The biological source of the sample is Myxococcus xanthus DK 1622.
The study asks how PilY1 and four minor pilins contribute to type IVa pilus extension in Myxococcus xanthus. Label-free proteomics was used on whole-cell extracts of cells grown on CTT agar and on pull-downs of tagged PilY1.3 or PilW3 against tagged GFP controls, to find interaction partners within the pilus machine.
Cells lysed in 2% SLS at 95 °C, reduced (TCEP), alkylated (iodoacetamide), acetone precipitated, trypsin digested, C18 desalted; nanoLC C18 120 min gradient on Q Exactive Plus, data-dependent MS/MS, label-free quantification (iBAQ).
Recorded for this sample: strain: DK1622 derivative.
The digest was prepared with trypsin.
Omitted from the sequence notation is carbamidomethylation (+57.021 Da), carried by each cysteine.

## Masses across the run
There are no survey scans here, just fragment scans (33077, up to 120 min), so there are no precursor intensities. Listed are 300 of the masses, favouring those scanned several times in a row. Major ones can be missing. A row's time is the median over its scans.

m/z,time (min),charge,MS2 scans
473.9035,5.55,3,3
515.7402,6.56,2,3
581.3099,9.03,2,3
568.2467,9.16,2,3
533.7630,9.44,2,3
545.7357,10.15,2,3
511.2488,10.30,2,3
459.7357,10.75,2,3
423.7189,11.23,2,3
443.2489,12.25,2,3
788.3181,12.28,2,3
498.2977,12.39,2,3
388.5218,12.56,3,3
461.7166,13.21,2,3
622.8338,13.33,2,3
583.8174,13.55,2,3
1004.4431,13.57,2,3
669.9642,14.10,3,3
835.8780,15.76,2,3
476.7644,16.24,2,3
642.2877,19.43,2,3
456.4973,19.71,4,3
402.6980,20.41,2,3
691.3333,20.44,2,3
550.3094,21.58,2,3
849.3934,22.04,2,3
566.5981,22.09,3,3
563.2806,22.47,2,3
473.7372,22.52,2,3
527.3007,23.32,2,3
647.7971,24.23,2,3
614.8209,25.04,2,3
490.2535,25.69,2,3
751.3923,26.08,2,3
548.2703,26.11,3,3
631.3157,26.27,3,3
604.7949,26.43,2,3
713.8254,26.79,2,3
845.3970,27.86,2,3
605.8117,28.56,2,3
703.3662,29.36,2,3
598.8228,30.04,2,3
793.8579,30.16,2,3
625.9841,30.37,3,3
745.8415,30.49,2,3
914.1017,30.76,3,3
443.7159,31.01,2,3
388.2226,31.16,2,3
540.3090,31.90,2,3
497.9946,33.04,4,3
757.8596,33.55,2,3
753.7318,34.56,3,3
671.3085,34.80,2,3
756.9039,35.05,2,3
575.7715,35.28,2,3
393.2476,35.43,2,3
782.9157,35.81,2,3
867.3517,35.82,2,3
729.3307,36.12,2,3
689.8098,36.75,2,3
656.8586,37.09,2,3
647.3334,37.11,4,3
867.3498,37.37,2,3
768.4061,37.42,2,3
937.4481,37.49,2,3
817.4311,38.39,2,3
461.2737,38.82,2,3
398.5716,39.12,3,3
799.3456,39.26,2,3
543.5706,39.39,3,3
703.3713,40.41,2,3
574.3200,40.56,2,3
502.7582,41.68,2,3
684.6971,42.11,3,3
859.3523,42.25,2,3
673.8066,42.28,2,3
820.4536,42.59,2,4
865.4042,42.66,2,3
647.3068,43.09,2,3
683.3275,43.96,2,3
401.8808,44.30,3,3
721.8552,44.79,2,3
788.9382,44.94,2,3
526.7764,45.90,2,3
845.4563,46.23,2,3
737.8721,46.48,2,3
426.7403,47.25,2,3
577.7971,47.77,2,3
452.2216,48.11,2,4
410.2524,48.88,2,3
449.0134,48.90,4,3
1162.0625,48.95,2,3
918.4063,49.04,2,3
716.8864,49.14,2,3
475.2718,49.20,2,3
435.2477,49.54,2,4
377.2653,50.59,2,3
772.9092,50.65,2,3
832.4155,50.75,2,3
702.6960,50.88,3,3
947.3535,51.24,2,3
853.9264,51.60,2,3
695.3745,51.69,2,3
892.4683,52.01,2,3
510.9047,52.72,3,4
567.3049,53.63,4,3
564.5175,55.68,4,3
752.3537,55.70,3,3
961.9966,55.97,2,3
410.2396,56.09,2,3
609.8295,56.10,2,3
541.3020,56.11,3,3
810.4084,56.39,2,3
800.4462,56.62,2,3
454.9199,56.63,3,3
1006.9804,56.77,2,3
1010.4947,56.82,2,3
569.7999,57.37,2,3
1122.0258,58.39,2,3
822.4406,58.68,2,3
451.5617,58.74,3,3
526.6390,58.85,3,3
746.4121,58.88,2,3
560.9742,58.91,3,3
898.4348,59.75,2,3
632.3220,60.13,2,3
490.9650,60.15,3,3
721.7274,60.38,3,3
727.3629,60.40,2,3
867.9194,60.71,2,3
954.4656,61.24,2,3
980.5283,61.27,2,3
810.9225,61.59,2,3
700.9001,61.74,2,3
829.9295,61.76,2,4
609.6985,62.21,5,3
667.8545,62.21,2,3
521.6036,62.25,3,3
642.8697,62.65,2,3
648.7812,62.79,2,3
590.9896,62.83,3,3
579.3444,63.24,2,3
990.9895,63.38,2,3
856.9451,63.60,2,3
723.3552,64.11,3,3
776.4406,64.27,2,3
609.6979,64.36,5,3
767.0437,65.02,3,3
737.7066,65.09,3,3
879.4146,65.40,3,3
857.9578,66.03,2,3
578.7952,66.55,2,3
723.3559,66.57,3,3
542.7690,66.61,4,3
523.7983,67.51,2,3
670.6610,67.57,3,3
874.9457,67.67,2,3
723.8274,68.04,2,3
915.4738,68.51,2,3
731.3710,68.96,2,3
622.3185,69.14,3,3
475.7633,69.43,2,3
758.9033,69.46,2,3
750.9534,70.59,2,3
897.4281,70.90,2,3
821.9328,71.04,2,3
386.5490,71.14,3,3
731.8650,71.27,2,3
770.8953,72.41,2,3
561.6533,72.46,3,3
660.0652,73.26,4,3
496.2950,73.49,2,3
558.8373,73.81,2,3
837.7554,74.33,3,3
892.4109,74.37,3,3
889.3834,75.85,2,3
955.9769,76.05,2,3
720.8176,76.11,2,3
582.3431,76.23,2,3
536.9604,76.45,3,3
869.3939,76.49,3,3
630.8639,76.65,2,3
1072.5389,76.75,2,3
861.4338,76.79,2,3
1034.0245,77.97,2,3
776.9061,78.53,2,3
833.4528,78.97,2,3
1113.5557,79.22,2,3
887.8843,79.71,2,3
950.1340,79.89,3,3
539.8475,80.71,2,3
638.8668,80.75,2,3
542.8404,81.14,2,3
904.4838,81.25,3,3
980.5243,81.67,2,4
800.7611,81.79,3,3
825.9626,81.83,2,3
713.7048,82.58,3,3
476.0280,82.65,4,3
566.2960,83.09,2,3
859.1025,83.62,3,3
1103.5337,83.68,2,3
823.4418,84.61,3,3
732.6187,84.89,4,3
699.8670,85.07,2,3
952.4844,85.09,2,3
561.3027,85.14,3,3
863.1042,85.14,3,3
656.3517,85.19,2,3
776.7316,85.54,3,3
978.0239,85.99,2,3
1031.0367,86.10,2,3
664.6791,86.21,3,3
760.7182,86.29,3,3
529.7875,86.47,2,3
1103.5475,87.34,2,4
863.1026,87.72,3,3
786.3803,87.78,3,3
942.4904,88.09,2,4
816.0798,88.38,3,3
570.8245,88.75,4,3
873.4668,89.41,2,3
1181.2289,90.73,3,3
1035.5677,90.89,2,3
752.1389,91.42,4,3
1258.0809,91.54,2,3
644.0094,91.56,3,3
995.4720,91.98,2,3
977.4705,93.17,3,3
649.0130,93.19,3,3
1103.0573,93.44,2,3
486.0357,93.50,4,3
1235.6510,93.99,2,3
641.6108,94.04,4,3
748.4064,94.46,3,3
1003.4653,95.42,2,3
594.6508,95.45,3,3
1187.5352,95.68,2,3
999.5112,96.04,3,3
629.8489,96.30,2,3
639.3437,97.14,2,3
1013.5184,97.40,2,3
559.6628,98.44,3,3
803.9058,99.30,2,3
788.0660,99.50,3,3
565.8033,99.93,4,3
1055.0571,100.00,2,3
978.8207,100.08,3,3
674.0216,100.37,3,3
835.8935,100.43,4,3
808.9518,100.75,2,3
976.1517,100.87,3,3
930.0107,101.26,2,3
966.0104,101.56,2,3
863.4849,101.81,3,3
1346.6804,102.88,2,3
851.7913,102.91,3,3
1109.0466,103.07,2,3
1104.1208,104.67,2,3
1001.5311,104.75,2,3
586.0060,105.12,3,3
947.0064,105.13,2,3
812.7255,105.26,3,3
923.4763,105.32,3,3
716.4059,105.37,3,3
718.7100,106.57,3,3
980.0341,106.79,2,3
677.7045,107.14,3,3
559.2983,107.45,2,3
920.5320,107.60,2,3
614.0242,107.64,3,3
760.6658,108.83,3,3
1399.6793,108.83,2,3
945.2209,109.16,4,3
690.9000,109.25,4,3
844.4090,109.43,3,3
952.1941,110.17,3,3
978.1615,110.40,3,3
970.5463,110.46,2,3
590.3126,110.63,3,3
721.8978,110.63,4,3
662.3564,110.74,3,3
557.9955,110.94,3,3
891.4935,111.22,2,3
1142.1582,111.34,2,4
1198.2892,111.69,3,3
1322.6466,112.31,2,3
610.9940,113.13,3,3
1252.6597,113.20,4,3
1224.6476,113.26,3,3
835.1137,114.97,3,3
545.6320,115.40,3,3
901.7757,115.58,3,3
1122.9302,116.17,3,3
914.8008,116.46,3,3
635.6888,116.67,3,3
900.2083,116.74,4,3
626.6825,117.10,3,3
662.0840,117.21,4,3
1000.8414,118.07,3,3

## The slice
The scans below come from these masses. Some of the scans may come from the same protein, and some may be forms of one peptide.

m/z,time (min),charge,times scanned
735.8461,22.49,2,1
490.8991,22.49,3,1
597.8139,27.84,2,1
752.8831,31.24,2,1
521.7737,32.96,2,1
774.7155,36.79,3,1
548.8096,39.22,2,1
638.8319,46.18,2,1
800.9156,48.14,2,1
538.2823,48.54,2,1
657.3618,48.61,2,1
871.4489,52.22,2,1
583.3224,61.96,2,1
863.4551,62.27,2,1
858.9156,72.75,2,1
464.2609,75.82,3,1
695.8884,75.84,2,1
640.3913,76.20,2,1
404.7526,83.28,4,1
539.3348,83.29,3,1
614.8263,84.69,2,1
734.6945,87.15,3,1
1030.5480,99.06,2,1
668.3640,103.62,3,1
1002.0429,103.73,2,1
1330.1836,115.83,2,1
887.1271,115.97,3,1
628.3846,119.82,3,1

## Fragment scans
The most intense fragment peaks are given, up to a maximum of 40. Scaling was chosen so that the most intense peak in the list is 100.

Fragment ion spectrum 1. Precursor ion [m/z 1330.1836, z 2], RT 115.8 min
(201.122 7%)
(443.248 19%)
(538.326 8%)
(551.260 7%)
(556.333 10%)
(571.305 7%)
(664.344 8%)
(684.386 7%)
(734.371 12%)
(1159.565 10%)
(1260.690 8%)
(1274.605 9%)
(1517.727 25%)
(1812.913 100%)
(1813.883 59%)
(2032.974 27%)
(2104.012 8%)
Ranking:
#1 SLLEIAGYPVVTAADGEEAWGILER (0.90)
Source protein: histidine kinase (cheA4, Q1D8X0)
Fragment annotation:
| m/z | ion |
|---|---|
| 1159.565 | y10 |
| 1274.605 | y11 |
| 1517.727 | y14 |
| 1812.913 | y17 |
| 2032.974 | y19 |
| 2104.012 | y20 |
| 201.122 | b2 |
| 443.248 | b4 |
| 556.333 | b5 |
| 684.386 | b7 |
| 538.326 | b5-H2O |

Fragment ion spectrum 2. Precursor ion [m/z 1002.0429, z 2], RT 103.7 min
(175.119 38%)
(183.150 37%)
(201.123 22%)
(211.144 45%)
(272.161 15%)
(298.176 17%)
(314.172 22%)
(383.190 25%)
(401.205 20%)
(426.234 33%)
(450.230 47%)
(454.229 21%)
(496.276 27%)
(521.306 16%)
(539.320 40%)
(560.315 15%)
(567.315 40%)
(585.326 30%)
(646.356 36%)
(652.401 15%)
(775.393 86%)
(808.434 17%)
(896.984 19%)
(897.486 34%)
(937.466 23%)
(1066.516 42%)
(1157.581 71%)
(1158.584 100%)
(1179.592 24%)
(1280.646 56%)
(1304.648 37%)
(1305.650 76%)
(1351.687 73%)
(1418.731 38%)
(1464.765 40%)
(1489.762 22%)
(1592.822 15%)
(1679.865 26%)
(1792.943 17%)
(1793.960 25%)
Ranking:
#1 IPLSQLATIEETFGAGSIR (0.99)
Source protein: Heavy metal efflux pump, CzcA family (MXAN_0983, Q1DDM9)
Fragment annotation:
| m/z | ion |
|---|---|
| 175.119 | y1 |
| 560.315 | y6 |
| 808.434 | y8 |
| 937.466 | y9 |
| 1066.516 | y10 |
| 1179.592 | y11 |
| 1280.646 | y12 |
| 1351.687 | y13 |
| 1464.765 | y14 |
| 1592.822 | y15 |
| 1679.865 | y16 |
| 1792.943 | y17 |
| 896.984 | y17^2 |
| 211.144 | b2 |
| 539.320 | b5 |
| 652.401 | b6 |
| 521.306 | b5-H2O |
| 183.150 | a2 |
| 298.176 | internal PLS |
| 426.234 | internal PLSQ |
| 897.486 | y17^2 iso1 |
| 1793.960 | y17 iso1 |
Apparently also in the isolation window: SIAELAIFPAVDPLDSTSR, charge 2, m/z 1001.53; its peaks: b2 201.123, b3 272.161, b4 401.205, y4 450.230, b6 585.326, y7 775.393, y11 1157.581, y12 1304.648

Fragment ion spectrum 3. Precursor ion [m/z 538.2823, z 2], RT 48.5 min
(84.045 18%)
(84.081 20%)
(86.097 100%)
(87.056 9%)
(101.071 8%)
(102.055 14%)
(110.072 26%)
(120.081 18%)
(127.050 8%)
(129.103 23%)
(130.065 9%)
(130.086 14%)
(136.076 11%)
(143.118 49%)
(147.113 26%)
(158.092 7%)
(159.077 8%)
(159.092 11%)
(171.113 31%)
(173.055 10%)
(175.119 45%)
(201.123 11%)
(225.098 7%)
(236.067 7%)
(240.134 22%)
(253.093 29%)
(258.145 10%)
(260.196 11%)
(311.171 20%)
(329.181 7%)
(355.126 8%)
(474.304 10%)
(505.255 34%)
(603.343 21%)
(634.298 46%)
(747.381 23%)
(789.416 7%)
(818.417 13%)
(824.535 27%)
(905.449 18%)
Ranking:
#1 GLSAIEGAMAR (0.99)
Source protein: histidine kinase (cheA4, Q1D8X0)
Fragment annotation:
| m/z | ion |
|---|---|
| 175.119 | y1 |
| 505.255 | y5 |
| 634.298 | y6 |
| 747.381 | y7 |
| 818.417 | y8 |
| 905.449 | y9 |
| 171.113 | b2 |
| 258.145 | b3 |
| 329.181 | b4 |
| 158.092 | y1-NH3 |
| 240.134 | b3-H2O |
| 311.171 | b4-H2O |
| 143.118 | a2 |
| 159.077 | internal SA |
| 201.123 | internal LS |
| 84.045 | imm. E-H2O |
| 86.097 | imm. L/I |
| 102.055 | imm. E |

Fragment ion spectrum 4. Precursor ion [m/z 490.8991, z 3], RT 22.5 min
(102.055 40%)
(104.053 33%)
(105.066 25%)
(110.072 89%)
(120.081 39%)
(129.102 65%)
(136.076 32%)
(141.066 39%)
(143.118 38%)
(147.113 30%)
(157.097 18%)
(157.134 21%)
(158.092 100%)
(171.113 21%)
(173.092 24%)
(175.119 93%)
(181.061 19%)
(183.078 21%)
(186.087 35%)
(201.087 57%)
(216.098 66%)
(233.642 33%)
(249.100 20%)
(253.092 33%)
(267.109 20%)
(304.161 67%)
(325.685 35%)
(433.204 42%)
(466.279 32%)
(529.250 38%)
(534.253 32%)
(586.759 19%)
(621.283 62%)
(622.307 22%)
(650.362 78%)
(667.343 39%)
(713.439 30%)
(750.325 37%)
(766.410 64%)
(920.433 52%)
Ranking:
#1 NAIDHGLESTEER (0.99)
Source protein: histidine kinase (cheA4, Q1D8X0)
Fragment annotation:
| m/z | ion |
|---|---|
| 175.119 | y1 |
| 304.161 | y2 |
| 433.204 | y3 |
| 534.253 | y4 |
| 621.283 | y5 |
| 750.325 | y6 |
| 920.433 | y8 |
| 529.250 | y9^2 |
| 586.759 | y10^2 |
| 186.087 | b2 |
| 158.092 | a2 |
| 143.118 | internal GL-CO |
| 171.113 | internal GL |
| 253.092 | internal DH |
| 102.055 | imm. E |
| 110.072 | imm. H |

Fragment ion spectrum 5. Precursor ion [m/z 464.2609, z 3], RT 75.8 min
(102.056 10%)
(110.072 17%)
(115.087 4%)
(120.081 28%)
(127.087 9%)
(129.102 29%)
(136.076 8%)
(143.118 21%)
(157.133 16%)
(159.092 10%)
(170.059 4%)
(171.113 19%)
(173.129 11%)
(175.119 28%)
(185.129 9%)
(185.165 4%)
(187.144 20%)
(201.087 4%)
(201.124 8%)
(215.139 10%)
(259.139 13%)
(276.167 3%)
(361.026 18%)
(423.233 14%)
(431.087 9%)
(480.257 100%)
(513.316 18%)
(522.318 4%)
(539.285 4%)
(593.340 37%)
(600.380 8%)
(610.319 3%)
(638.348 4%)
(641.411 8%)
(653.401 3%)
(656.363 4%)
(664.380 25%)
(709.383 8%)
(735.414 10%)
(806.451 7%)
Ranking:
#1 VATLAEAAALGFTR (0.99)
Source protein: histidine kinase (cheA4, Q1D8X0)
Fragment annotation:
| m/z | ion |
|---|---|
| 175.119 | y1 |
| 276.167 | y2 |
| 423.233 | y3 |
| 480.257 | y4 |
| 593.340 | y5 |
| 664.380 | y6 |
| 735.414 | y7 |
| 806.451 | y8 |
| 171.113 | b2 |
| 656.363 | b7 |
| 259.139 | y2-NH3 |
| 638.348 | b7-H2O |
| 709.383 | b8-H2O |
| 143.118 | a2 |
| 157.133 | internal LA-CO |
| 185.129 | internal LA |
| 187.144 | internal TL-CO |
| 201.087 | internal AE |
| 215.139 | internal TL |
| 102.056 | imm. E |
| 120.081 | imm. F |

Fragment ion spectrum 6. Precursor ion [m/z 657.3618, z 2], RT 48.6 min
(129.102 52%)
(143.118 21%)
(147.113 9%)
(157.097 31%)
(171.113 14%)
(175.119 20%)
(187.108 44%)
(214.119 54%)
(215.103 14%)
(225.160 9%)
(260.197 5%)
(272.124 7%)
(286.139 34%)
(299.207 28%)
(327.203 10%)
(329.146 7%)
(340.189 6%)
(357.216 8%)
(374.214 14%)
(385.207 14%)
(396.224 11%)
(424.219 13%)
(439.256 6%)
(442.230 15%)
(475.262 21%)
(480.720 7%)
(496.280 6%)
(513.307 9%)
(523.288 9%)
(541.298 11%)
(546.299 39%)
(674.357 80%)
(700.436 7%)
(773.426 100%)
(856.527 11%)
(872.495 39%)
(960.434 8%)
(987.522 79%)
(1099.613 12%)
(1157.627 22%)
Ranking:
#1 GVGLDVVQATAQR (0.99)
Source protein: histidine kinase (cheA4, Q1D8X0)
Fragment annotation:
| m/z | ion |
|---|---|
| 175.119 | y1 |
| 374.214 | y3 |
| 475.262 | y4 |
| 546.299 | y5 |
| 674.357 | y6 |
| 773.426 | y7 |
| 872.495 | y8 |
| 987.522 | y9 |
| 1157.627 | y11 |
| 157.097 | b2 |
| 214.119 | b3 |
| 327.203 | b4 |
| 442.230 | b5 |
| 541.298 | b6 |
| 424.219 | b5-H2O |
| 523.288 | b6-H2O |
| 129.102 | a2 |
| 299.207 | a4 |
| 143.118 | internal GL-CO |
| 171.113 | internal GL |
| 187.108 | internal DV-CO |
| 215.103 | internal DV |
| 286.139 | internal GLD |
| 385.207 | internal VGLD |

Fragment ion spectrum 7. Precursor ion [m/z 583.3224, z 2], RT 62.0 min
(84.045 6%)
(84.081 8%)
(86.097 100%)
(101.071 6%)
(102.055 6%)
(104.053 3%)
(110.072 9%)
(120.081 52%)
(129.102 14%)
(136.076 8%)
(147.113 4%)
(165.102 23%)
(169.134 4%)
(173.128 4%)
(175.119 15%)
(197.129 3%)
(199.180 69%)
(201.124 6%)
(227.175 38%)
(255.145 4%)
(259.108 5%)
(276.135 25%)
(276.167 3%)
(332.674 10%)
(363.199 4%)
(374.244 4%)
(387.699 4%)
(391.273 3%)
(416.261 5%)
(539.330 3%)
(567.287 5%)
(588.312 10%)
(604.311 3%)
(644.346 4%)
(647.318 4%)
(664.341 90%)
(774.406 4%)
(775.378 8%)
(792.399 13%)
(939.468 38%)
Ranking:
#1 LIFQPGFSTR (0.99)
Source protein: histidine kinase (cheA4, Q1D8X0)
Fragment annotation:
| m/z | ion |
|---|---|
| 175.119 | y1 |
| 276.167 | y2 |
| 363.199 | y3 |
| 567.287 | y5 |
| 664.341 | y6 |
| 332.674 | y6^2 |
| 792.399 | y7 |
| 939.468 | y8 |
| 227.175 | b2 |
| 374.244 | b3 |
| 647.318 | y6-NH3 |
| 775.378 | y7-NH3 |
| 387.699 | y7-H2O^2 |
| 199.180 | a2 |
| 276.135 | internal FQ |
| 84.045 | imm. Q-NH3 |
| 86.097 | imm. L/I |
| 101.071 | imm. Q |
| 120.081 | imm. F |

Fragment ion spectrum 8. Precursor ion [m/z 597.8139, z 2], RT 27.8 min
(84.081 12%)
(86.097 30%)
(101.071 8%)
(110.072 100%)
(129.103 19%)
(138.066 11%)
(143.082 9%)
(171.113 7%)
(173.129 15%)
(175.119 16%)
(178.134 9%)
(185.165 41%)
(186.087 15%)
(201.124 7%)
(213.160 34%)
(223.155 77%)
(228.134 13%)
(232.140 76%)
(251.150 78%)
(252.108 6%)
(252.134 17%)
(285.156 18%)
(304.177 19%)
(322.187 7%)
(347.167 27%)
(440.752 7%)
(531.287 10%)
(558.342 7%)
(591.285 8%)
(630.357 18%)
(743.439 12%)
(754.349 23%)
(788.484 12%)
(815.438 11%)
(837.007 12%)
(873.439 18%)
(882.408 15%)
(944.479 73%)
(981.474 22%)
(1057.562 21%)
Ranking:
#1 HLAGAAVLDDGR (0.99)
Source protein: histidine kinase (cheA4, Q1D8X0)
Fragment annotation:
| m/z | ion |
|---|---|
| 175.119 | y1 |
| 232.140 | y2 |
| 347.167 | y3 |
| 873.439 | y9 |
| 944.479 | y10 |
| 1057.562 | y11 |
| 251.150 | b2 |
| 322.187 | b3 |
| 304.177 | b3-H2O |
| 223.155 | a2 |
| 143.082 | internal AA |
| 171.113 | internal AV |
| 185.165 | internal VL-CO |
| 213.160 | internal VL |
| 86.097 | imm. L/I |
| 110.072 | imm. H |

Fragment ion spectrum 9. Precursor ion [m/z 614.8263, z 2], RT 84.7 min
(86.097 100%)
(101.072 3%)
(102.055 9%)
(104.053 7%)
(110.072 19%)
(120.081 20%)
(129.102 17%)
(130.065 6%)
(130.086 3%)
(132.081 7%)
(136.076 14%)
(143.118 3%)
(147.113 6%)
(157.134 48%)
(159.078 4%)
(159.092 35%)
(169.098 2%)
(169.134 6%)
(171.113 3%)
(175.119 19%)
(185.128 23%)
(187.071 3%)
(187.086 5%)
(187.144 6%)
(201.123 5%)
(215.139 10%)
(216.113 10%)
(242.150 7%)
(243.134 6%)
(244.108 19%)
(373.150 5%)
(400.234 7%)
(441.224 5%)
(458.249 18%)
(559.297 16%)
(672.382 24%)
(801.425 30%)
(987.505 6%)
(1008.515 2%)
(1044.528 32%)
Ranking:
#1 ALGWELTPWR (0.99)
Source protein: Isoquinoline 1-oxidoreductase, beta subunit (iorB, Q1DBH1)
Fragment annotation:
| m/z | ion |
|---|---|
| 175.119 | y1 |
| 458.249 | y3 |
| 559.297 | y4 |
| 672.382 | y5 |
| 801.425 | y6 |
| 987.505 | y7 |
| 1044.528 | y8 |
| 185.128 | b2 |
| 242.150 | b3 |
| 441.224 | y3-NH3 |
| 157.134 | a2 |
| 143.118 | internal LG-CO |
| 171.113 | internal LG |
| 187.144 | internal LT-CO |
| 215.139 | internal LT |
| 216.113 | internal GW-CO |
| 243.134 | internal EL |
| 244.108 | internal GW |
| 373.150 | internal GWE |
| 86.097 | imm. L/I |
| 102.055 | imm. E |
| 159.092 | imm. W |

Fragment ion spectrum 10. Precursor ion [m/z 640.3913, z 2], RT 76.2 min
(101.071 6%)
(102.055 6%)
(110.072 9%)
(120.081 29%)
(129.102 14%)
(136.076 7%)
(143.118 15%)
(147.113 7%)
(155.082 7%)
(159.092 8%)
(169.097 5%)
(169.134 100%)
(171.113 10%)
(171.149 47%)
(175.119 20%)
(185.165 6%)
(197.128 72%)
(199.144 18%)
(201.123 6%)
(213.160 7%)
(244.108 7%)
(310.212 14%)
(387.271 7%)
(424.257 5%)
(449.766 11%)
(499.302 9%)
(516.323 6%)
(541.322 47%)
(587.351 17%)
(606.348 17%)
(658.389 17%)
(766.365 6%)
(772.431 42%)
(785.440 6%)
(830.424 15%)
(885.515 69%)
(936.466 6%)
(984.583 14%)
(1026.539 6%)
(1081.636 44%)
Ranking:
#1 VVPVLNAAELVR (0.99)
Source protein: histidine kinase (cheA4, Q1D8X0)
Fragment annotation:
| m/z | ion |
|---|---|
| 175.119 | y1 |
| 387.271 | y3 |
| 587.351 | y5 |
| 658.389 | y6 |
| 772.431 | y7 |
| 885.515 | y8 |
| 984.583 | y9 |
| 1081.636 | y10 |
| 541.322 | y10^2 |
| 199.144 | b2 |
| 171.149 | a2 |
| 169.134 | internal VP-CO |
| 185.165 | internal VL-CO |
| 197.128 | internal VP |
| 213.160 | internal VL |
| 310.212 | internal PVL |
| 424.257 | internal PVLN |
| 102.055 | imm. E |

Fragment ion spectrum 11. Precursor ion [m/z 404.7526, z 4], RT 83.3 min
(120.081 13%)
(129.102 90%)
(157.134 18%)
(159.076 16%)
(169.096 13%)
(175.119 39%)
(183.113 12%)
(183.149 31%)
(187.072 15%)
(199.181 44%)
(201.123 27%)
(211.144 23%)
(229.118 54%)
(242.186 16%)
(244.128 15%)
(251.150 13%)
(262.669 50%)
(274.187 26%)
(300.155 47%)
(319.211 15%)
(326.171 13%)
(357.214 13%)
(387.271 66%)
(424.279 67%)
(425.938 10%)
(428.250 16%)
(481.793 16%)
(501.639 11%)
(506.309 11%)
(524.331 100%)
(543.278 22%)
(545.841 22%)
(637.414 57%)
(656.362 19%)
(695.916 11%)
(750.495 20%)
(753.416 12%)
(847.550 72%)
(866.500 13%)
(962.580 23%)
Ranking:
#1 ILDALKDPLLHLVR (0.99)
Source protein: histidine kinase (cheA4, Q1D8X0)
Fragment annotation:
| m/z | ion |
|---|---|
| 175.119 | y1 |
| 274.187 | y2 |
| 387.271 | y3 |
| 524.331 | y4 |
| 262.669 | y4^2 |
| 637.414 | y5 |
| 319.211 | y5^2 |
| 750.495 | y6 |
| 847.550 | y7 |
| 424.279 | y7^2 |
| 962.580 | y8 |
| 481.793 | y8^2 |
| 545.841 | y9^2 |
| 501.639 | y13^3 |
| 866.500 | b8 |
| 199.181 | a2 |
| 159.076 | internal DA-CO |
| 183.149 | internal PL-CO |
| 187.072 | internal DA |
| 201.123 | internal LD-CO |
| 211.144 | internal PL |
| 229.118 | internal LD |
| 242.186 | internal LK |
| 244.128 | internal KD |
| 251.150 | internal LH |
| 300.155 | internal LDA |
| 326.171 | internal DPL |
| 357.214 | internal LKD |
| 428.250 | internal DALK |

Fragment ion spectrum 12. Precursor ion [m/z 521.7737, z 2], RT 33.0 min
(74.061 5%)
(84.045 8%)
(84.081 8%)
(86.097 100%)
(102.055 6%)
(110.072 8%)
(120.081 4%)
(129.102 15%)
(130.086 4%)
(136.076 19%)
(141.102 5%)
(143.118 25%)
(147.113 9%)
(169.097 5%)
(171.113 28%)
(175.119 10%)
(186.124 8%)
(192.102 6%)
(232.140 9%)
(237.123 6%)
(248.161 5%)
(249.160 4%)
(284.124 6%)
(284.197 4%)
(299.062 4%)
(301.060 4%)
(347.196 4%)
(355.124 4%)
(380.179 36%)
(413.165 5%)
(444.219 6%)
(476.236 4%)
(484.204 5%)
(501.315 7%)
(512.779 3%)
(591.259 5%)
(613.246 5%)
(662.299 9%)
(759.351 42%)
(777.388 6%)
Ranking:
#1 GLLPADEAEK (0.99)
Source protein: histidine kinase (cheA4, Q1D8X0)
Fragment annotation:
| m/z | ion |
|---|---|
| 147.113 | y1 |
| 347.196 | y3 |
| 476.236 | y4 |
| 591.259 | y5 |
| 662.299 | y6 |
| 759.351 | y7 |
| 380.179 | y7^2 |
| 171.113 | b2 |
| 284.197 | b3 |
| 129.102 | y1-H2O |
| 130.086 | y1-NH3 |
| 143.118 | a2 |
| 141.102 | internal PA-CO |
| 169.097 | internal PA |
| 284.124 | internal PAD |
| 413.165 | internal PADE |
| 484.204 | internal PADEA |
| 613.246 | internal PADEAE |
| 84.045 | imm. E-H2O |
| 84.081 | imm. K-NH3 |
| 86.097 | imm. L/I |
| 102.055 | imm. E |

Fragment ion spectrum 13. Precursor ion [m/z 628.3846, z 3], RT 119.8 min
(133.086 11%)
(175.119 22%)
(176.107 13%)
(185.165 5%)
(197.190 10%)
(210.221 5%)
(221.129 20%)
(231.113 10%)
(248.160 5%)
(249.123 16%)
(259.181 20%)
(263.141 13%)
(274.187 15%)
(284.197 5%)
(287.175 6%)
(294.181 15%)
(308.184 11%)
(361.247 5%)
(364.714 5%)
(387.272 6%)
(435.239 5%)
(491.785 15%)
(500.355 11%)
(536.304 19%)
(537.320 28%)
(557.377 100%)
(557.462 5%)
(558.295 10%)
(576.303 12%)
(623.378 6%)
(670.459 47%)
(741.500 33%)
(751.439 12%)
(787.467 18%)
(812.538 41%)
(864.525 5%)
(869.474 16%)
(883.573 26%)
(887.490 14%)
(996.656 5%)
Ranking:
#1 FTVDLPLTLAAALGLLVR (0.99)
Source protein: histidine kinase (cheA4, Q1D8X0)
Fragment annotation:
| m/z | ion |
|---|---|
| 175.119 | y1 |
| 274.187 | y2 |
| 387.272 | y3 |
| 500.355 | y4 |
| 557.377 | y5 |
| 670.459 | y6 |
| 741.500 | y7 |
| 812.538 | y8 |
| 883.573 | y9 |
| 996.656 | y10 |
| 249.123 | b2 |
| 576.303 | b5 |
| 887.490 | b8 |
| 231.113 | b2-H2O |
| 558.295 | b5-H2O |
| 869.474 | b8-H2O |
| 221.129 | a2 |
| 284.197 | internal LGL |

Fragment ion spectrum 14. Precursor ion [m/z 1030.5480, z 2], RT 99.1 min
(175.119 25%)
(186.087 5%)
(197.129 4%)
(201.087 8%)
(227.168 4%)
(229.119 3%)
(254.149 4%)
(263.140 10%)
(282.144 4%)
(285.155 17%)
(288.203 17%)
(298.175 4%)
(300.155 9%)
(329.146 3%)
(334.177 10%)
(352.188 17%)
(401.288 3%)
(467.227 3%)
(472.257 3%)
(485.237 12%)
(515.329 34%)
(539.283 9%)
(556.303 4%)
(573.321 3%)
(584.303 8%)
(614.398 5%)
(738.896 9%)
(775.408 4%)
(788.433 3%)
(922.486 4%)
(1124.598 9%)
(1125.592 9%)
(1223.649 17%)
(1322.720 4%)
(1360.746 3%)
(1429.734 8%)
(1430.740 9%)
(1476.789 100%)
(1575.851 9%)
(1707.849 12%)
Ranking:
#1 EAVGQVPGVSTLFTTPLGMR (0.99)
Source protein: Heavy metal efflux pump, CzcA family (MXAN_0983, Q1DDM9)
Fragment annotation:
| m/z | ion |
|---|---|
| 175.119 | y1 |
| 573.321 | y5 |
| 775.408 | y7 |
| 922.486 | y8 |
| 1223.649 | y11 |
| 1322.720 | y12 |
| 1476.789 | y14 |
| 738.896 | y14^2 |
| 1575.851 | y15 |
| 788.433 | y15^2 |
| 201.087 | b2 |
| 300.155 | b3 |
| 485.237 | b5 |
| 584.303 | b6 |
| 282.144 | b3-H2O |
| 467.227 | b5-H2O |
| 186.087 | internal GQ |
| 197.129 | internal VP |
| 254.149 | internal VPG |
| 285.155 | internal VGQ |

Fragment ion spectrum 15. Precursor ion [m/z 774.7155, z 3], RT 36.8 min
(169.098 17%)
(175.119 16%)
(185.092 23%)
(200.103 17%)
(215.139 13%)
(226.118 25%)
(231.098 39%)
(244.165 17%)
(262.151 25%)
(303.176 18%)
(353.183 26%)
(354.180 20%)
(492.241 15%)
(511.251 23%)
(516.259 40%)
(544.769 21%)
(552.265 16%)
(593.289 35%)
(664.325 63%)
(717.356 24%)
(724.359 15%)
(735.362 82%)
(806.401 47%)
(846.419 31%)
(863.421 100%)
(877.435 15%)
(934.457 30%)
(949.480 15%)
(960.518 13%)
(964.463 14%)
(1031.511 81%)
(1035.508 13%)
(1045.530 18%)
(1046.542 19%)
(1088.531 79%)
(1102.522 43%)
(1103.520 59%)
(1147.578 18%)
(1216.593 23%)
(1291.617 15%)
Ranking:
#1 ASPSPAPVEGAAAQGPAGAAATTESR (0.99)
Source protein: histidine kinase (cheA4, Q1D8X0)
Fragment annotation:
| m/z | ion |
|---|---|
| 175.119 | y1 |
| 262.151 | y2 |
| 492.241 | y4 |
| 593.289 | y5 |
| 664.325 | y6 |
| 735.362 | y7 |
| 806.401 | y8 |
| 863.421 | y9 |
| 934.457 | y10 |
| 1031.511 | y11 |
| 516.259 | y11^2 |
| 1088.531 | y12 |
| 544.769 | y12^2 |
| 1216.593 | y13 |
| 511.251 | b6 |
| 964.463 | b11 |
| 1035.508 | b12 |
| 1291.617 | b15 |
| 717.356 | y7-H2O |
| 169.098 | internal PA |
| 185.092 | internal SP |
| 200.103 | internal AQ |
| 226.118 | internal GPA |
| 231.098 | internal TE |
| 353.183 | internal PSPA |

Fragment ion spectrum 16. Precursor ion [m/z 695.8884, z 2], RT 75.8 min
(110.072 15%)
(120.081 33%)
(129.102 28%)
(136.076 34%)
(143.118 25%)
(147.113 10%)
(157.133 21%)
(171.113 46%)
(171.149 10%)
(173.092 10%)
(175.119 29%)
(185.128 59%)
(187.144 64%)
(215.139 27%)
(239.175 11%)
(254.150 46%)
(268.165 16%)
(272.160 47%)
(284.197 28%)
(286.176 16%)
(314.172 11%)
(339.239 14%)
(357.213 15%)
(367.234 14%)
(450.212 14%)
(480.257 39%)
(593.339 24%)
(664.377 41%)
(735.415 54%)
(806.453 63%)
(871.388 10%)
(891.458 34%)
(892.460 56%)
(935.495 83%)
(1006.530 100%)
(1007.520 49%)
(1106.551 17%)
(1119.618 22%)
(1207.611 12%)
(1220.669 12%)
Same neutral mass as scan 5, at another charge and at about the same time. Recurring here: that scan's b2, y1, y4, y5, y6, y7 and y8.
Ranking:
#1 VATLAEAAALGFTR (0.99)
Source protein: histidine kinase (cheA4, Q1D8X0)
Fragment annotation:
| m/z | ion |
|---|---|
| 175.119 | y1 |
| 480.257 | y4 |
| 593.339 | y5 |
| 664.377 | y6 |
| 735.415 | y7 |
| 806.453 | y8 |
| 935.495 | y9 |
| 1006.530 | y10 |
| 1119.618 | y11 |
| 1220.669 | y12 |
| 171.113 | b2 |
| 272.160 | b3 |
| 254.150 | b3-H2O |
| 367.234 | b4-H2O |
| 143.118 | a2 |
| 157.133 | internal LA-CO |
| 173.092 | internal AT |
| 185.128 | internal LA |
| 187.144 | internal TL-CO |
| 215.139 | internal TL |
| 268.165 | internal ATL-H2O |
| 286.176 | internal ATL |
| 314.172 | internal LAE |
| 357.213 | internal ATLA |
| 120.081 | imm. F |

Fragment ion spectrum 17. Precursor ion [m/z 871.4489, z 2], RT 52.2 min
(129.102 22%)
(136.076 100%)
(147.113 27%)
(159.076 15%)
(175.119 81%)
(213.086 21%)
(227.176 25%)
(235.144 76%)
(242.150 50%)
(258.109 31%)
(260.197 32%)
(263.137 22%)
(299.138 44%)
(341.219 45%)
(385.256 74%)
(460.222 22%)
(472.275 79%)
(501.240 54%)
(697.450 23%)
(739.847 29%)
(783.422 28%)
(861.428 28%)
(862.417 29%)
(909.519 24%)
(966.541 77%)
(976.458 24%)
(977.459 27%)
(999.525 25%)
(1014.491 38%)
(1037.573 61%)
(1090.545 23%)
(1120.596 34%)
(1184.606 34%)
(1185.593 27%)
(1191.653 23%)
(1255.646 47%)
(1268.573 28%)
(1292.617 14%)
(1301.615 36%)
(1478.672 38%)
Ranking:
#1 ASSQLAM[Oxidation]AGGGPALEPLR (0.90)
Source protein: histidine kinase (cheA4, Q1D8X0)
Fragment annotation:
| m/z | ion |
|---|---|
| 175.119 | y1 |
| 385.256 | y3 |
| 909.519 | y9 |
| 966.541 | y10 |
| 1037.573 | y11 |
| 1184.606 | y12 |
| 1255.646 | y13 |
| 159.076 | b2 |
| 1191.653 | y13-CH4SO |
| 460.222 | internal QLAM[Oxidation] |

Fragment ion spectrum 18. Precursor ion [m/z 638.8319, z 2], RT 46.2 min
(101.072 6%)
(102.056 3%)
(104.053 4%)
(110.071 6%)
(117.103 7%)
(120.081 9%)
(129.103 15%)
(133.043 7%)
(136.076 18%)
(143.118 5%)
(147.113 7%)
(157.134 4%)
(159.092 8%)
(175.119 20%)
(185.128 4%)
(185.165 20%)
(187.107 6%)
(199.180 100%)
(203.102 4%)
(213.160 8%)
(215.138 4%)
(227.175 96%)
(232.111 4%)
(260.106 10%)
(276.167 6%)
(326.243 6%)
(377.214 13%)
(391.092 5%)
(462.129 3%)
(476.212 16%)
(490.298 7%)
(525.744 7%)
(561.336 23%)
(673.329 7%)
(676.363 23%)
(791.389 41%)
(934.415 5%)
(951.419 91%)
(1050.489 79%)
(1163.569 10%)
Ranking:
#1 ILVCDDALTTR (0.99)
Source protein: histidine kinase (cheA4, Q1D8X0)
Fragment annotation:
| m/z | ion |
|---|---|
| 175.119 | y1 |
| 276.167 | y2 |
| 377.214 | y3 |
| 490.298 | y4 |
| 561.336 | y5 |
| 676.363 | y6 |
| 791.389 | y7 |
| 951.419 | y8 |
| 476.212 | y8^2 |
| 1050.489 | y9 |
| 525.744 | y9^2 |
| 1163.569 | y10 |
| 227.175 | b2 |
| 326.243 | b3 |
| 199.180 | a2 |
| 157.134 | internal AL-CO |
| 185.128 | internal AL |
| 185.165 | internal LV-CO |
| 203.102 | internal TT |
| 213.160 | internal LV |
| 215.138 | internal LT |
| 232.111 | internal VC-CO |
| 260.106 | internal VC |
| 391.092 | internal CDD |
| 462.129 | internal CDDA |
| 133.043 | imm. C(cam) |

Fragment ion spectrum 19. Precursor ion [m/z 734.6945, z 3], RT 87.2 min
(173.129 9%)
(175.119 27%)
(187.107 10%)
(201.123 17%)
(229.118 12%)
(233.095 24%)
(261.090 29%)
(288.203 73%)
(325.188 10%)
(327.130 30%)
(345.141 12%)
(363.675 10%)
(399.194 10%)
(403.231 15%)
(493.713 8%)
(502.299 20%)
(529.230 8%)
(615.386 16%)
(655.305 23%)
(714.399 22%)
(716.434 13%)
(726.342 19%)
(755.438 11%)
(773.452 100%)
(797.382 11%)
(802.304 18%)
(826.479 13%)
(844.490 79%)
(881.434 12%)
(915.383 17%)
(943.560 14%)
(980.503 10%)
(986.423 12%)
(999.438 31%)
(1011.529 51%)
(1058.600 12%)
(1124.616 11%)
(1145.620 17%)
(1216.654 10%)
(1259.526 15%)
Ranking:
#1 MEPGGDSAGLAASDVAGTLVDLR (0.99)
Source protein: histidine kinase (cheA4, Q1D8X0)
Fragment annotation:
| m/z | ion |
|---|---|
| 175.119 | y1 |
| 288.203 | y2 |
| 403.231 | y3 |
| 502.299 | y4 |
| 615.386 | y5 |
| 716.434 | y6 |
| 773.452 | y7 |
| 844.490 | y8 |
| 943.560 | y9 |
| 1145.620 | y11 |
| 1216.654 | y12 |
| 261.090 | b2 |
| 802.304 | b9 |
| 915.383 | b10 |
| 986.423 | b11 |
| 1259.526 | b14 |
| 755.438 | y7-H2O |
| 826.479 | y8-H2O |
| 233.095 | a2 |
| 201.123 | internal DL-CO |
| 229.118 | internal DL |
| 327.130 | internal PGGD |
| 345.141 | internal AASD |

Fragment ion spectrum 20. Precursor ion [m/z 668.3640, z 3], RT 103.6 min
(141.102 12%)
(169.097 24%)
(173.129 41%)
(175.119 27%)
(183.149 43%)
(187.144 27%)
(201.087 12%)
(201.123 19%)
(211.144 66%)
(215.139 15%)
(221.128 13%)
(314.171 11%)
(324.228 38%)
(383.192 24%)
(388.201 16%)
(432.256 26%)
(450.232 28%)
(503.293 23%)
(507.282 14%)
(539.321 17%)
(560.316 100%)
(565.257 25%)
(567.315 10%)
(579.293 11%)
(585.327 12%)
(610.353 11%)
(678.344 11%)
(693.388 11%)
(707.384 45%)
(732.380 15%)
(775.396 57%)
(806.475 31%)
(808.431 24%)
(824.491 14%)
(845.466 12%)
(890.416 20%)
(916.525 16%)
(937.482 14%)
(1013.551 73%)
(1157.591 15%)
The same neutral mass as scan 2, at another charge and at about the same time. Recurring here: that scan's b2, b5, y1, y6, y8 and y9.
Ranking:
#1 IPLSQLATIEETFGAGSIR (0.99)
Source protein: Heavy metal efflux pump, CzcA family (MXAN_0983, Q1DDM9)
Fragment annotation:
| m/z | ion |
|---|---|
| 175.119 | y1 |
| 432.256 | y4 |
| 503.293 | y5 |
| 560.316 | y6 |
| 707.384 | y7 |
| 808.431 | y8 |
| 937.482 | y9 |
| 211.144 | b2 |
| 324.228 | b3 |
| 539.321 | b5 |
| 824.491 | b8 |
| 806.475 | b8-H2O |
| 183.149 | a2 |
| 187.144 | internal TI-CO |
| 215.139 | internal TI |
| 610.353 | internal PLSQLA |
Apparently also in the isolation window: SIAELAIFPAVDPLDSTSR, charge 3, m/z 668.02; its peaks: b2 201.123, y4 450.232, y5 565.257, b6 585.327, y6 678.344, y7 775.396

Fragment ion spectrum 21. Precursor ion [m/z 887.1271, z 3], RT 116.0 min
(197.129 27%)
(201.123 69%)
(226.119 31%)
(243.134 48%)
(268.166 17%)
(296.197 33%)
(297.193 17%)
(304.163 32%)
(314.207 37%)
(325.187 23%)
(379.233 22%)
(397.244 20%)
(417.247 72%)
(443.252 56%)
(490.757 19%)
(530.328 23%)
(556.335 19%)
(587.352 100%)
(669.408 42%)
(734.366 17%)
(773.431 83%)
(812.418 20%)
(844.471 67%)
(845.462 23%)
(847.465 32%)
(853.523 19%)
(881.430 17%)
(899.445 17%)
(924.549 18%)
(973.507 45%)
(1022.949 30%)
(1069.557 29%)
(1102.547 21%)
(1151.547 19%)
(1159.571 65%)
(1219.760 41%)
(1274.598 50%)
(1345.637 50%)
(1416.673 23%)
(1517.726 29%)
The same neutral mass as scan 1, in a different charge state and at about the same time. The peaks in common include that scan's b2, b4, b5, y10, y11 and y14.
Ranking:
#1 SLLEIAGYPVVTAADGEEAWGILER (0.99)
Source protein: histidine kinase (cheA4, Q1D8X0)
Fragment annotation:
| m/z | ion |
|---|---|
| 304.163 | y2 |
| 417.247 | y3 |
| 530.328 | y4 |
| 587.352 | y5 |
| 773.431 | y6 |
| 844.471 | y7 |
| 973.507 | y8 |
| 1102.547 | y9 |
| 1159.571 | y10 |
| 1274.598 | y11 |
| 1345.637 | y12 |
| 1416.673 | y13 |
| 1517.726 | y14 |
| 201.123 | b2 |
| 314.207 | b3 |
| 443.252 | b4 |
| 556.335 | b5 |
| 847.465 | b8 |
| 296.197 | b3-H2O |
| 197.129 | internal PV |
| 243.134 | internal LE |
| 397.244 | internal PVVT |

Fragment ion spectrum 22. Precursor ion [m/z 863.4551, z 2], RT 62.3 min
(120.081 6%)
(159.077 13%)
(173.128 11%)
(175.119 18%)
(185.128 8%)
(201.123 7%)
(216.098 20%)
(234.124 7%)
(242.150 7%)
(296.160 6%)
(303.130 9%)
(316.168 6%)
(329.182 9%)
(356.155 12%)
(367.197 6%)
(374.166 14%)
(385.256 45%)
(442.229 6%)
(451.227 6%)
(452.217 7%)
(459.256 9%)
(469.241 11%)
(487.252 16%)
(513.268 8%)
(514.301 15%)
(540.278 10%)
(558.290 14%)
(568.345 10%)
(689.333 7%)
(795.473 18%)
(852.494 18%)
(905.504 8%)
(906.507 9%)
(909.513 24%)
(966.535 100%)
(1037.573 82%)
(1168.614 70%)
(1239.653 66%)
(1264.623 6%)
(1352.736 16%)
Relative to scan 17, this peptide measures about 15.99 Da lighter. The peaks in common include scan 17's b2, y1, y3, y9, y10 and y11. Shifted by that mass: that scan's y12 to 1168.614, y13 to 1239.653.
Ranking:
#1 ASSQLAMAGGGPALEPLR (0.99)
Source protein: histidine kinase (cheA4, Q1D8X0)
Fragment annotation:
| m/z | ion |
|---|---|
| 175.119 | y1 |
| 385.256 | y3 |
| 514.301 | y4 |
| 795.473 | y7 |
| 852.494 | y8 |
| 909.513 | y9 |
| 966.535 | y10 |
| 1037.573 | y11 |
| 1168.614 | y12 |
| 1239.653 | y13 |
| 1352.736 | y14 |
| 159.077 | b2 |
| 374.166 | b4 |
| 487.252 | b5 |
| 558.290 | b6 |
| 689.333 | b7 |
| 356.155 | b4-H2O |
| 469.241 | b5-H2O |
| 540.278 | b6-H2O |
| 459.256 | a5 |
| 185.128 | internal LA |
| 216.098 | internal SQ |
| 242.150 | internal QL |
| 303.130 | internal SSQ |
| 316.168 | internal LAM |
| 329.182 | internal SQL |

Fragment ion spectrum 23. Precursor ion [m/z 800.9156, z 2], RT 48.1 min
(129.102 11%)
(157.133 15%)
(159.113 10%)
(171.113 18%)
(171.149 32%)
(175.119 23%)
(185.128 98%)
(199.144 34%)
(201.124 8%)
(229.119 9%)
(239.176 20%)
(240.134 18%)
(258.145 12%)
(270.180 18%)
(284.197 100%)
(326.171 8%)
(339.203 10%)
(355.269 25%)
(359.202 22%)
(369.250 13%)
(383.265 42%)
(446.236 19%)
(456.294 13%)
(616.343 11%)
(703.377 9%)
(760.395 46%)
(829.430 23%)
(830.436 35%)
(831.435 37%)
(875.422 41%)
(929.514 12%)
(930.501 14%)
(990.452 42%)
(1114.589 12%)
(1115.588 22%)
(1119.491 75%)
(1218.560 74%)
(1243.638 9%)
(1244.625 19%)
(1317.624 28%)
Ranking:
#1 IAVVVEDDGSGLSPSR (0.99)
Source protein: histidine kinase (cheA4, Q1D8X0)
Fragment annotation:
| m/z | ion |
|---|---|
| 175.119 | y1 |
| 359.202 | y3 |
| 446.236 | y4 |
| 616.343 | y6 |
| 703.377 | y7 |
| 760.395 | y8 |
| 875.422 | y9 |
| 990.452 | y10 |
| 1119.491 | y11 |
| 1218.560 | y12 |
| 1317.624 | y13 |
| 185.128 | b2 |
| 284.197 | b3 |
| 383.265 | b4 |
| 157.133 | a2 |
| 355.269 | a4 |
| 171.113 | internal AV |
| 171.149 | internal VV-CO |
| 199.144 | internal VV |
| 201.124 | internal LS |
| 229.119 | internal VE |
| 240.134 | internal SGL-H2O |
| 258.145 | internal SGL |
| 270.180 | internal AVV |
| 369.250 | internal AVVV |

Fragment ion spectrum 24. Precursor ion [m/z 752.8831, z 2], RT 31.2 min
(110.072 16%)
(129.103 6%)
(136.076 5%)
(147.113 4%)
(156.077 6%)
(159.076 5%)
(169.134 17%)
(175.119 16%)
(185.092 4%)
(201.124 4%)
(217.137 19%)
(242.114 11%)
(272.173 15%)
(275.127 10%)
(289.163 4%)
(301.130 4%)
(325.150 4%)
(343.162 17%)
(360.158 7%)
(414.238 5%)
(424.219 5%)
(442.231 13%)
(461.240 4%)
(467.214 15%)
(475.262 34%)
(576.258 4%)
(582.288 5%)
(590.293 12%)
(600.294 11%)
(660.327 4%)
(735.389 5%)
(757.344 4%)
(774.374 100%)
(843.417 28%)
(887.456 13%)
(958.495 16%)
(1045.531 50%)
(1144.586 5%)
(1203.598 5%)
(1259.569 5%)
Ranking:
#1 TGTTVSAIPSDSVNR (0.99)
Source protein: histidine kinase (cheA4, Q1D8X0)
Fragment annotation:
| m/z | ion |
|---|---|
| 175.119 | y1 |
| 289.163 | y2 |
| 475.262 | y4 |
| 590.293 | y5 |
| 774.374 | y7 |
| 887.456 | y8 |
| 958.495 | y9 |
| 1045.531 | y10 |
| 1144.586 | y11 |
| 159.076 | b2 |
| 757.344 | y7-NH3 |
| 242.114 | b3-H2O |
| 343.162 | b4-H2O |
| 442.231 | b5-H2O |
| 600.294 | b7-H2O |
| 185.092 | internal PS |
| 201.124 | internal TV |

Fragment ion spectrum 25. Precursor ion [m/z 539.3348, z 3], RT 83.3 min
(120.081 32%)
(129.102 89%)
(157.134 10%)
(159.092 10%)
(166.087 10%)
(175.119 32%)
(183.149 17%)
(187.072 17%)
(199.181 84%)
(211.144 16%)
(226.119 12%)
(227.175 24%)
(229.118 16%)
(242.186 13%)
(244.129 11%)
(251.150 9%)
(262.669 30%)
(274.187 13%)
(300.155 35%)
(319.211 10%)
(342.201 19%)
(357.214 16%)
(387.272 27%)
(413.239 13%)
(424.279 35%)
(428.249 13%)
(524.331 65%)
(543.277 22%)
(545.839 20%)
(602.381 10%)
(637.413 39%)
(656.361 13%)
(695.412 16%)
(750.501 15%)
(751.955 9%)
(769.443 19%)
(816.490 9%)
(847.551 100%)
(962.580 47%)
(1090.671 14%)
The same neutral mass as scan 11, in a different charge state and at about the same time. Shared peaks include that scan's y4^2, y5, y5^2, y6, y7, y7^2, y8 and y9^2.
Ranking:
#1 ILDALKDPLLHLVR (0.99)
Source protein: histidine kinase (cheA4, Q1D8X0)
Fragment annotation:
| m/z | ion |
|---|---|
| 175.119 | y1 |
| 274.187 | y2 |
| 387.272 | y3 |
| 524.331 | y4 |
| 262.669 | y4^2 |
| 637.413 | y5 |
| 319.211 | y5^2 |
| 750.501 | y6 |
| 847.551 | y7 |
| 424.279 | y7^2 |
| 962.580 | y8 |
| 1090.671 | y9 |
| 545.839 | y9^2 |
| 602.381 | y10^2 |
| 695.412 | y12^2 |
| 751.955 | y13^2 |
| 227.175 | b2 |
| 342.201 | b3 |
| 413.239 | b4 |
| 769.443 | b7 |
| 199.181 | a2 |
| 183.149 | internal PL-CO |
| 187.072 | internal DA |
| 211.144 | internal PL |
| 229.118 | internal LD |
| 242.186 | internal LK |
| 244.129 | internal KD |
| 251.150 | internal LH |
| 300.155 | internal LDA |
| 357.214 | internal LKD |
| 428.249 | internal DALK |

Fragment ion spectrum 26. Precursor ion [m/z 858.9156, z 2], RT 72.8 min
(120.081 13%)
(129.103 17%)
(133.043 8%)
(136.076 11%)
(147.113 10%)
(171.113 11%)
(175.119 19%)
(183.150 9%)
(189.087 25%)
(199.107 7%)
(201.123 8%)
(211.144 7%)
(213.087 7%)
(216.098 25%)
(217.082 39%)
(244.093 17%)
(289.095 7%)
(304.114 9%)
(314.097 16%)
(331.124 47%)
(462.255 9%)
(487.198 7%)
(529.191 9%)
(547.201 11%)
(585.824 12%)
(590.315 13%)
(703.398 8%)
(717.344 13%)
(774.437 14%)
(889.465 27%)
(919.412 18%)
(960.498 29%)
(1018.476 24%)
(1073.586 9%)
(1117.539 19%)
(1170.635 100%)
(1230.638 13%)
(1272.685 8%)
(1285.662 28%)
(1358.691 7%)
Ranking:
#1 TPCQLVVSDWQMPR (0.99)
Source protein: histidine kinase (cheA4, Q1D8X0)
Fragment annotation:
| m/z | ion |
|---|---|
| 175.119 | y1 |
| 717.344 | y5 |
| 919.412 | y7 |
| 1018.476 | y8 |
| 1117.539 | y9 |
| 1230.638 | y10 |
| 1358.691 | y11 |
| 199.107 | b2 |
| 487.198 | b4 |
| 171.113 | a2 |
| 133.043 | imm. C(cam) |

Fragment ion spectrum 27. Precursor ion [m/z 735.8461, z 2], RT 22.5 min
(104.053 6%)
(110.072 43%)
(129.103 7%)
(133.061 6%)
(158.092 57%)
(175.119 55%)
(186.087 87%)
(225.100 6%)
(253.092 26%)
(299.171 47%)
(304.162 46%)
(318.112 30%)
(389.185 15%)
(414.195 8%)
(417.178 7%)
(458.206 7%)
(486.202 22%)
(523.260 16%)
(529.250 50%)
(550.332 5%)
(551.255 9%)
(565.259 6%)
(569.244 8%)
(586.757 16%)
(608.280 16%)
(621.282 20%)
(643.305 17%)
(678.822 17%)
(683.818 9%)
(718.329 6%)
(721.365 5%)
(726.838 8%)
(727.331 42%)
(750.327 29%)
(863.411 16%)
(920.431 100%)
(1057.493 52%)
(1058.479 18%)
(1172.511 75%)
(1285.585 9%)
Same neutral mass as scan 4, at another charge and at about the same time. Shared peaks include scan 4's b2, y1, y2, y5, y6, y8, y9^2 and y10^2.
Ranking:
#1 NAIDHGLESTEER (0.99)
Source protein: histidine kinase (cheA4, Q1D8X0)
Fragment annotation:
| m/z | ion |
|---|---|
| 175.119 | y1 |
| 304.162 | y2 |
| 621.282 | y5 |
| 750.327 | y6 |
| 863.411 | y7 |
| 920.431 | y8 |
| 1057.493 | y9 |
| 529.250 | y9^2 |
| 1172.511 | y10 |
| 586.757 | y10^2 |
| 1285.585 | y11 |
| 643.305 | y11^2 |
| 678.822 | y12^2 |
| 186.087 | b2 |
| 299.171 | b3 |
| 414.195 | b4 |
| 551.255 | b5 |
| 608.280 | b6 |
| 721.365 | b7 |
| 158.092 | a2 |
| 523.260 | a5 |
| 726.838 | precursor-H2O^2 |
| 727.331 | precursor-NH3^2 |
| 225.100 | internal DH-CO |
| 253.092 | internal DH |
| 110.072 | imm. H |

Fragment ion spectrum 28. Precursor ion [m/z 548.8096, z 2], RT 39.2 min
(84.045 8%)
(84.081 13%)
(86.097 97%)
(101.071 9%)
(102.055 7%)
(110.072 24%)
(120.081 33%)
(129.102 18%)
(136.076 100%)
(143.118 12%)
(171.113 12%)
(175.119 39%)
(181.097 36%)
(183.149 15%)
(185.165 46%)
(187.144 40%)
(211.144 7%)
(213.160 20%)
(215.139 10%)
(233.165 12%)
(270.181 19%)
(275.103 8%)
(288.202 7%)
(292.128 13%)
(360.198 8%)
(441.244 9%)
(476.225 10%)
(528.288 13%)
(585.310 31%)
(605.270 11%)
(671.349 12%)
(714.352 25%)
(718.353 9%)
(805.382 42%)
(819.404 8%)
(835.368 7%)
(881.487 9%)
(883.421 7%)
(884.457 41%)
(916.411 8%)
Ranking:
#1 VLGLEGPAQGR (0.99)
Source protein: histidine kinase (cheA4, Q1D8X0)
Fragment annotation:
| m/z | ion |
|---|---|
| 175.119 | y1 |
| 360.198 | y3 |
| 528.288 | y5 |
| 585.310 | y6 |
| 714.352 | y7 |
| 884.457 | y9 |
| 213.160 | b2 |
| 270.181 | b3 |
| 185.165 | a2 |
| 84.045 | imm. E-H2O |
| 86.097 | imm. L/I |
| 101.071 | imm. Q |
| 102.055 | imm. E |
Apparently also in the isolation window: YQSIEWDR, charge 2, m/z 548.76; its peaks: b2 292.128, y3 476.225, y4 605.270, y5 718.353, y6 805.382

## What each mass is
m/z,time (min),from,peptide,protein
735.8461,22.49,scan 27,NAIDHGLESTEER,cheA4
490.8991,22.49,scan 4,NAIDHGLESTEER,cheA4
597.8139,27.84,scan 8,HLAGAAVLDDGR,cheA4
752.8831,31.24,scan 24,TGTTVSAIPSDSVNR,cheA4
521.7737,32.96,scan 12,GLLPADEAEK,cheA4
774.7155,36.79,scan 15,ASPSPAPVEGAAAQGPAGAAATTESR,cheA4
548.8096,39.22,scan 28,VLGLEGPAQGR,cheA4
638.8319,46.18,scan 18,ILVCDDALTTR,cheA4
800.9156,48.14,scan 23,IAVVVEDDGSGLSPSR,cheA4
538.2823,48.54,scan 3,GLSAIEGAMAR,cheA4
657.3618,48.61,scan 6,GVGLDVVQATAQR,cheA4
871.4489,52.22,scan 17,ASSQLAM[Oxidation]AGGGPALEPLR,cheA4
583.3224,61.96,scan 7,LIFQPGFSTR,cheA4
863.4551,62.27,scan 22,ASSQLAMAGGGPALEPLR,cheA4
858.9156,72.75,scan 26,TPCQLVVSDWQMPR,cheA4
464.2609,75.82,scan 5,VATLAEAAALGFTR,cheA4
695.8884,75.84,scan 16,VATLAEAAALGFTR,cheA4
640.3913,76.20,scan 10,VVPVLNAAELVR,cheA4
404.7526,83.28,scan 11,ILDALKDPLLHLVR,cheA4
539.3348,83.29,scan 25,ILDALKDPLLHLVR,cheA4
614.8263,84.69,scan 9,ALGWELTPWR,iorB
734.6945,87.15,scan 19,MEPGGDSAGLAASDVAGTLVDLR,cheA4
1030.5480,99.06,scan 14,EAVGQVPGVSTLFTTPLGMR,"Heavy metal efflux pump, CzcA family (Q1DDM9)"
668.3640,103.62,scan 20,IPLSQLATIEETFGAGSIR,"Heavy metal efflux pump, CzcA family (Q1DDM9)"
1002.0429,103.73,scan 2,IPLSQLATIEETFGAGSIR,"Heavy metal efflux pump, CzcA family (Q1DDM9)"
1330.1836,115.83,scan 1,SLLEIAGYPVVTAADGEEAWGILER,cheA4
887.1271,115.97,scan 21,SLLEIAGYPVVTAADGEEAWGILER,cheA4
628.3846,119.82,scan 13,FTVDLPLTLAAALGLLVR,cheA4

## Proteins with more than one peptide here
- Scans 1, 3, 4, 5, 6, 7, 8, 10, 11, 12, 13, 15, 16, 17, 18, 19, 21, 22, 23, 24, 25, 26, 27 and 28: 19 peptides of histidine kinase (cheA4, Q1D8X0). These scans cover residues 28-38, 96-106, 193-229, 250-275, 330-347, 430-456, 478-493, 502-511, 520-529, 539-551, 568-600, 688-711, 729-739 and 744-782 of its 848 residues.
- Scans 2, 14 and 20: 2 peptides of Heavy metal efflux pump, CzcA family (MXAN_0983, Q1DDM9). These scans cover residues 638-657 and 784-802 of its 1040 residues.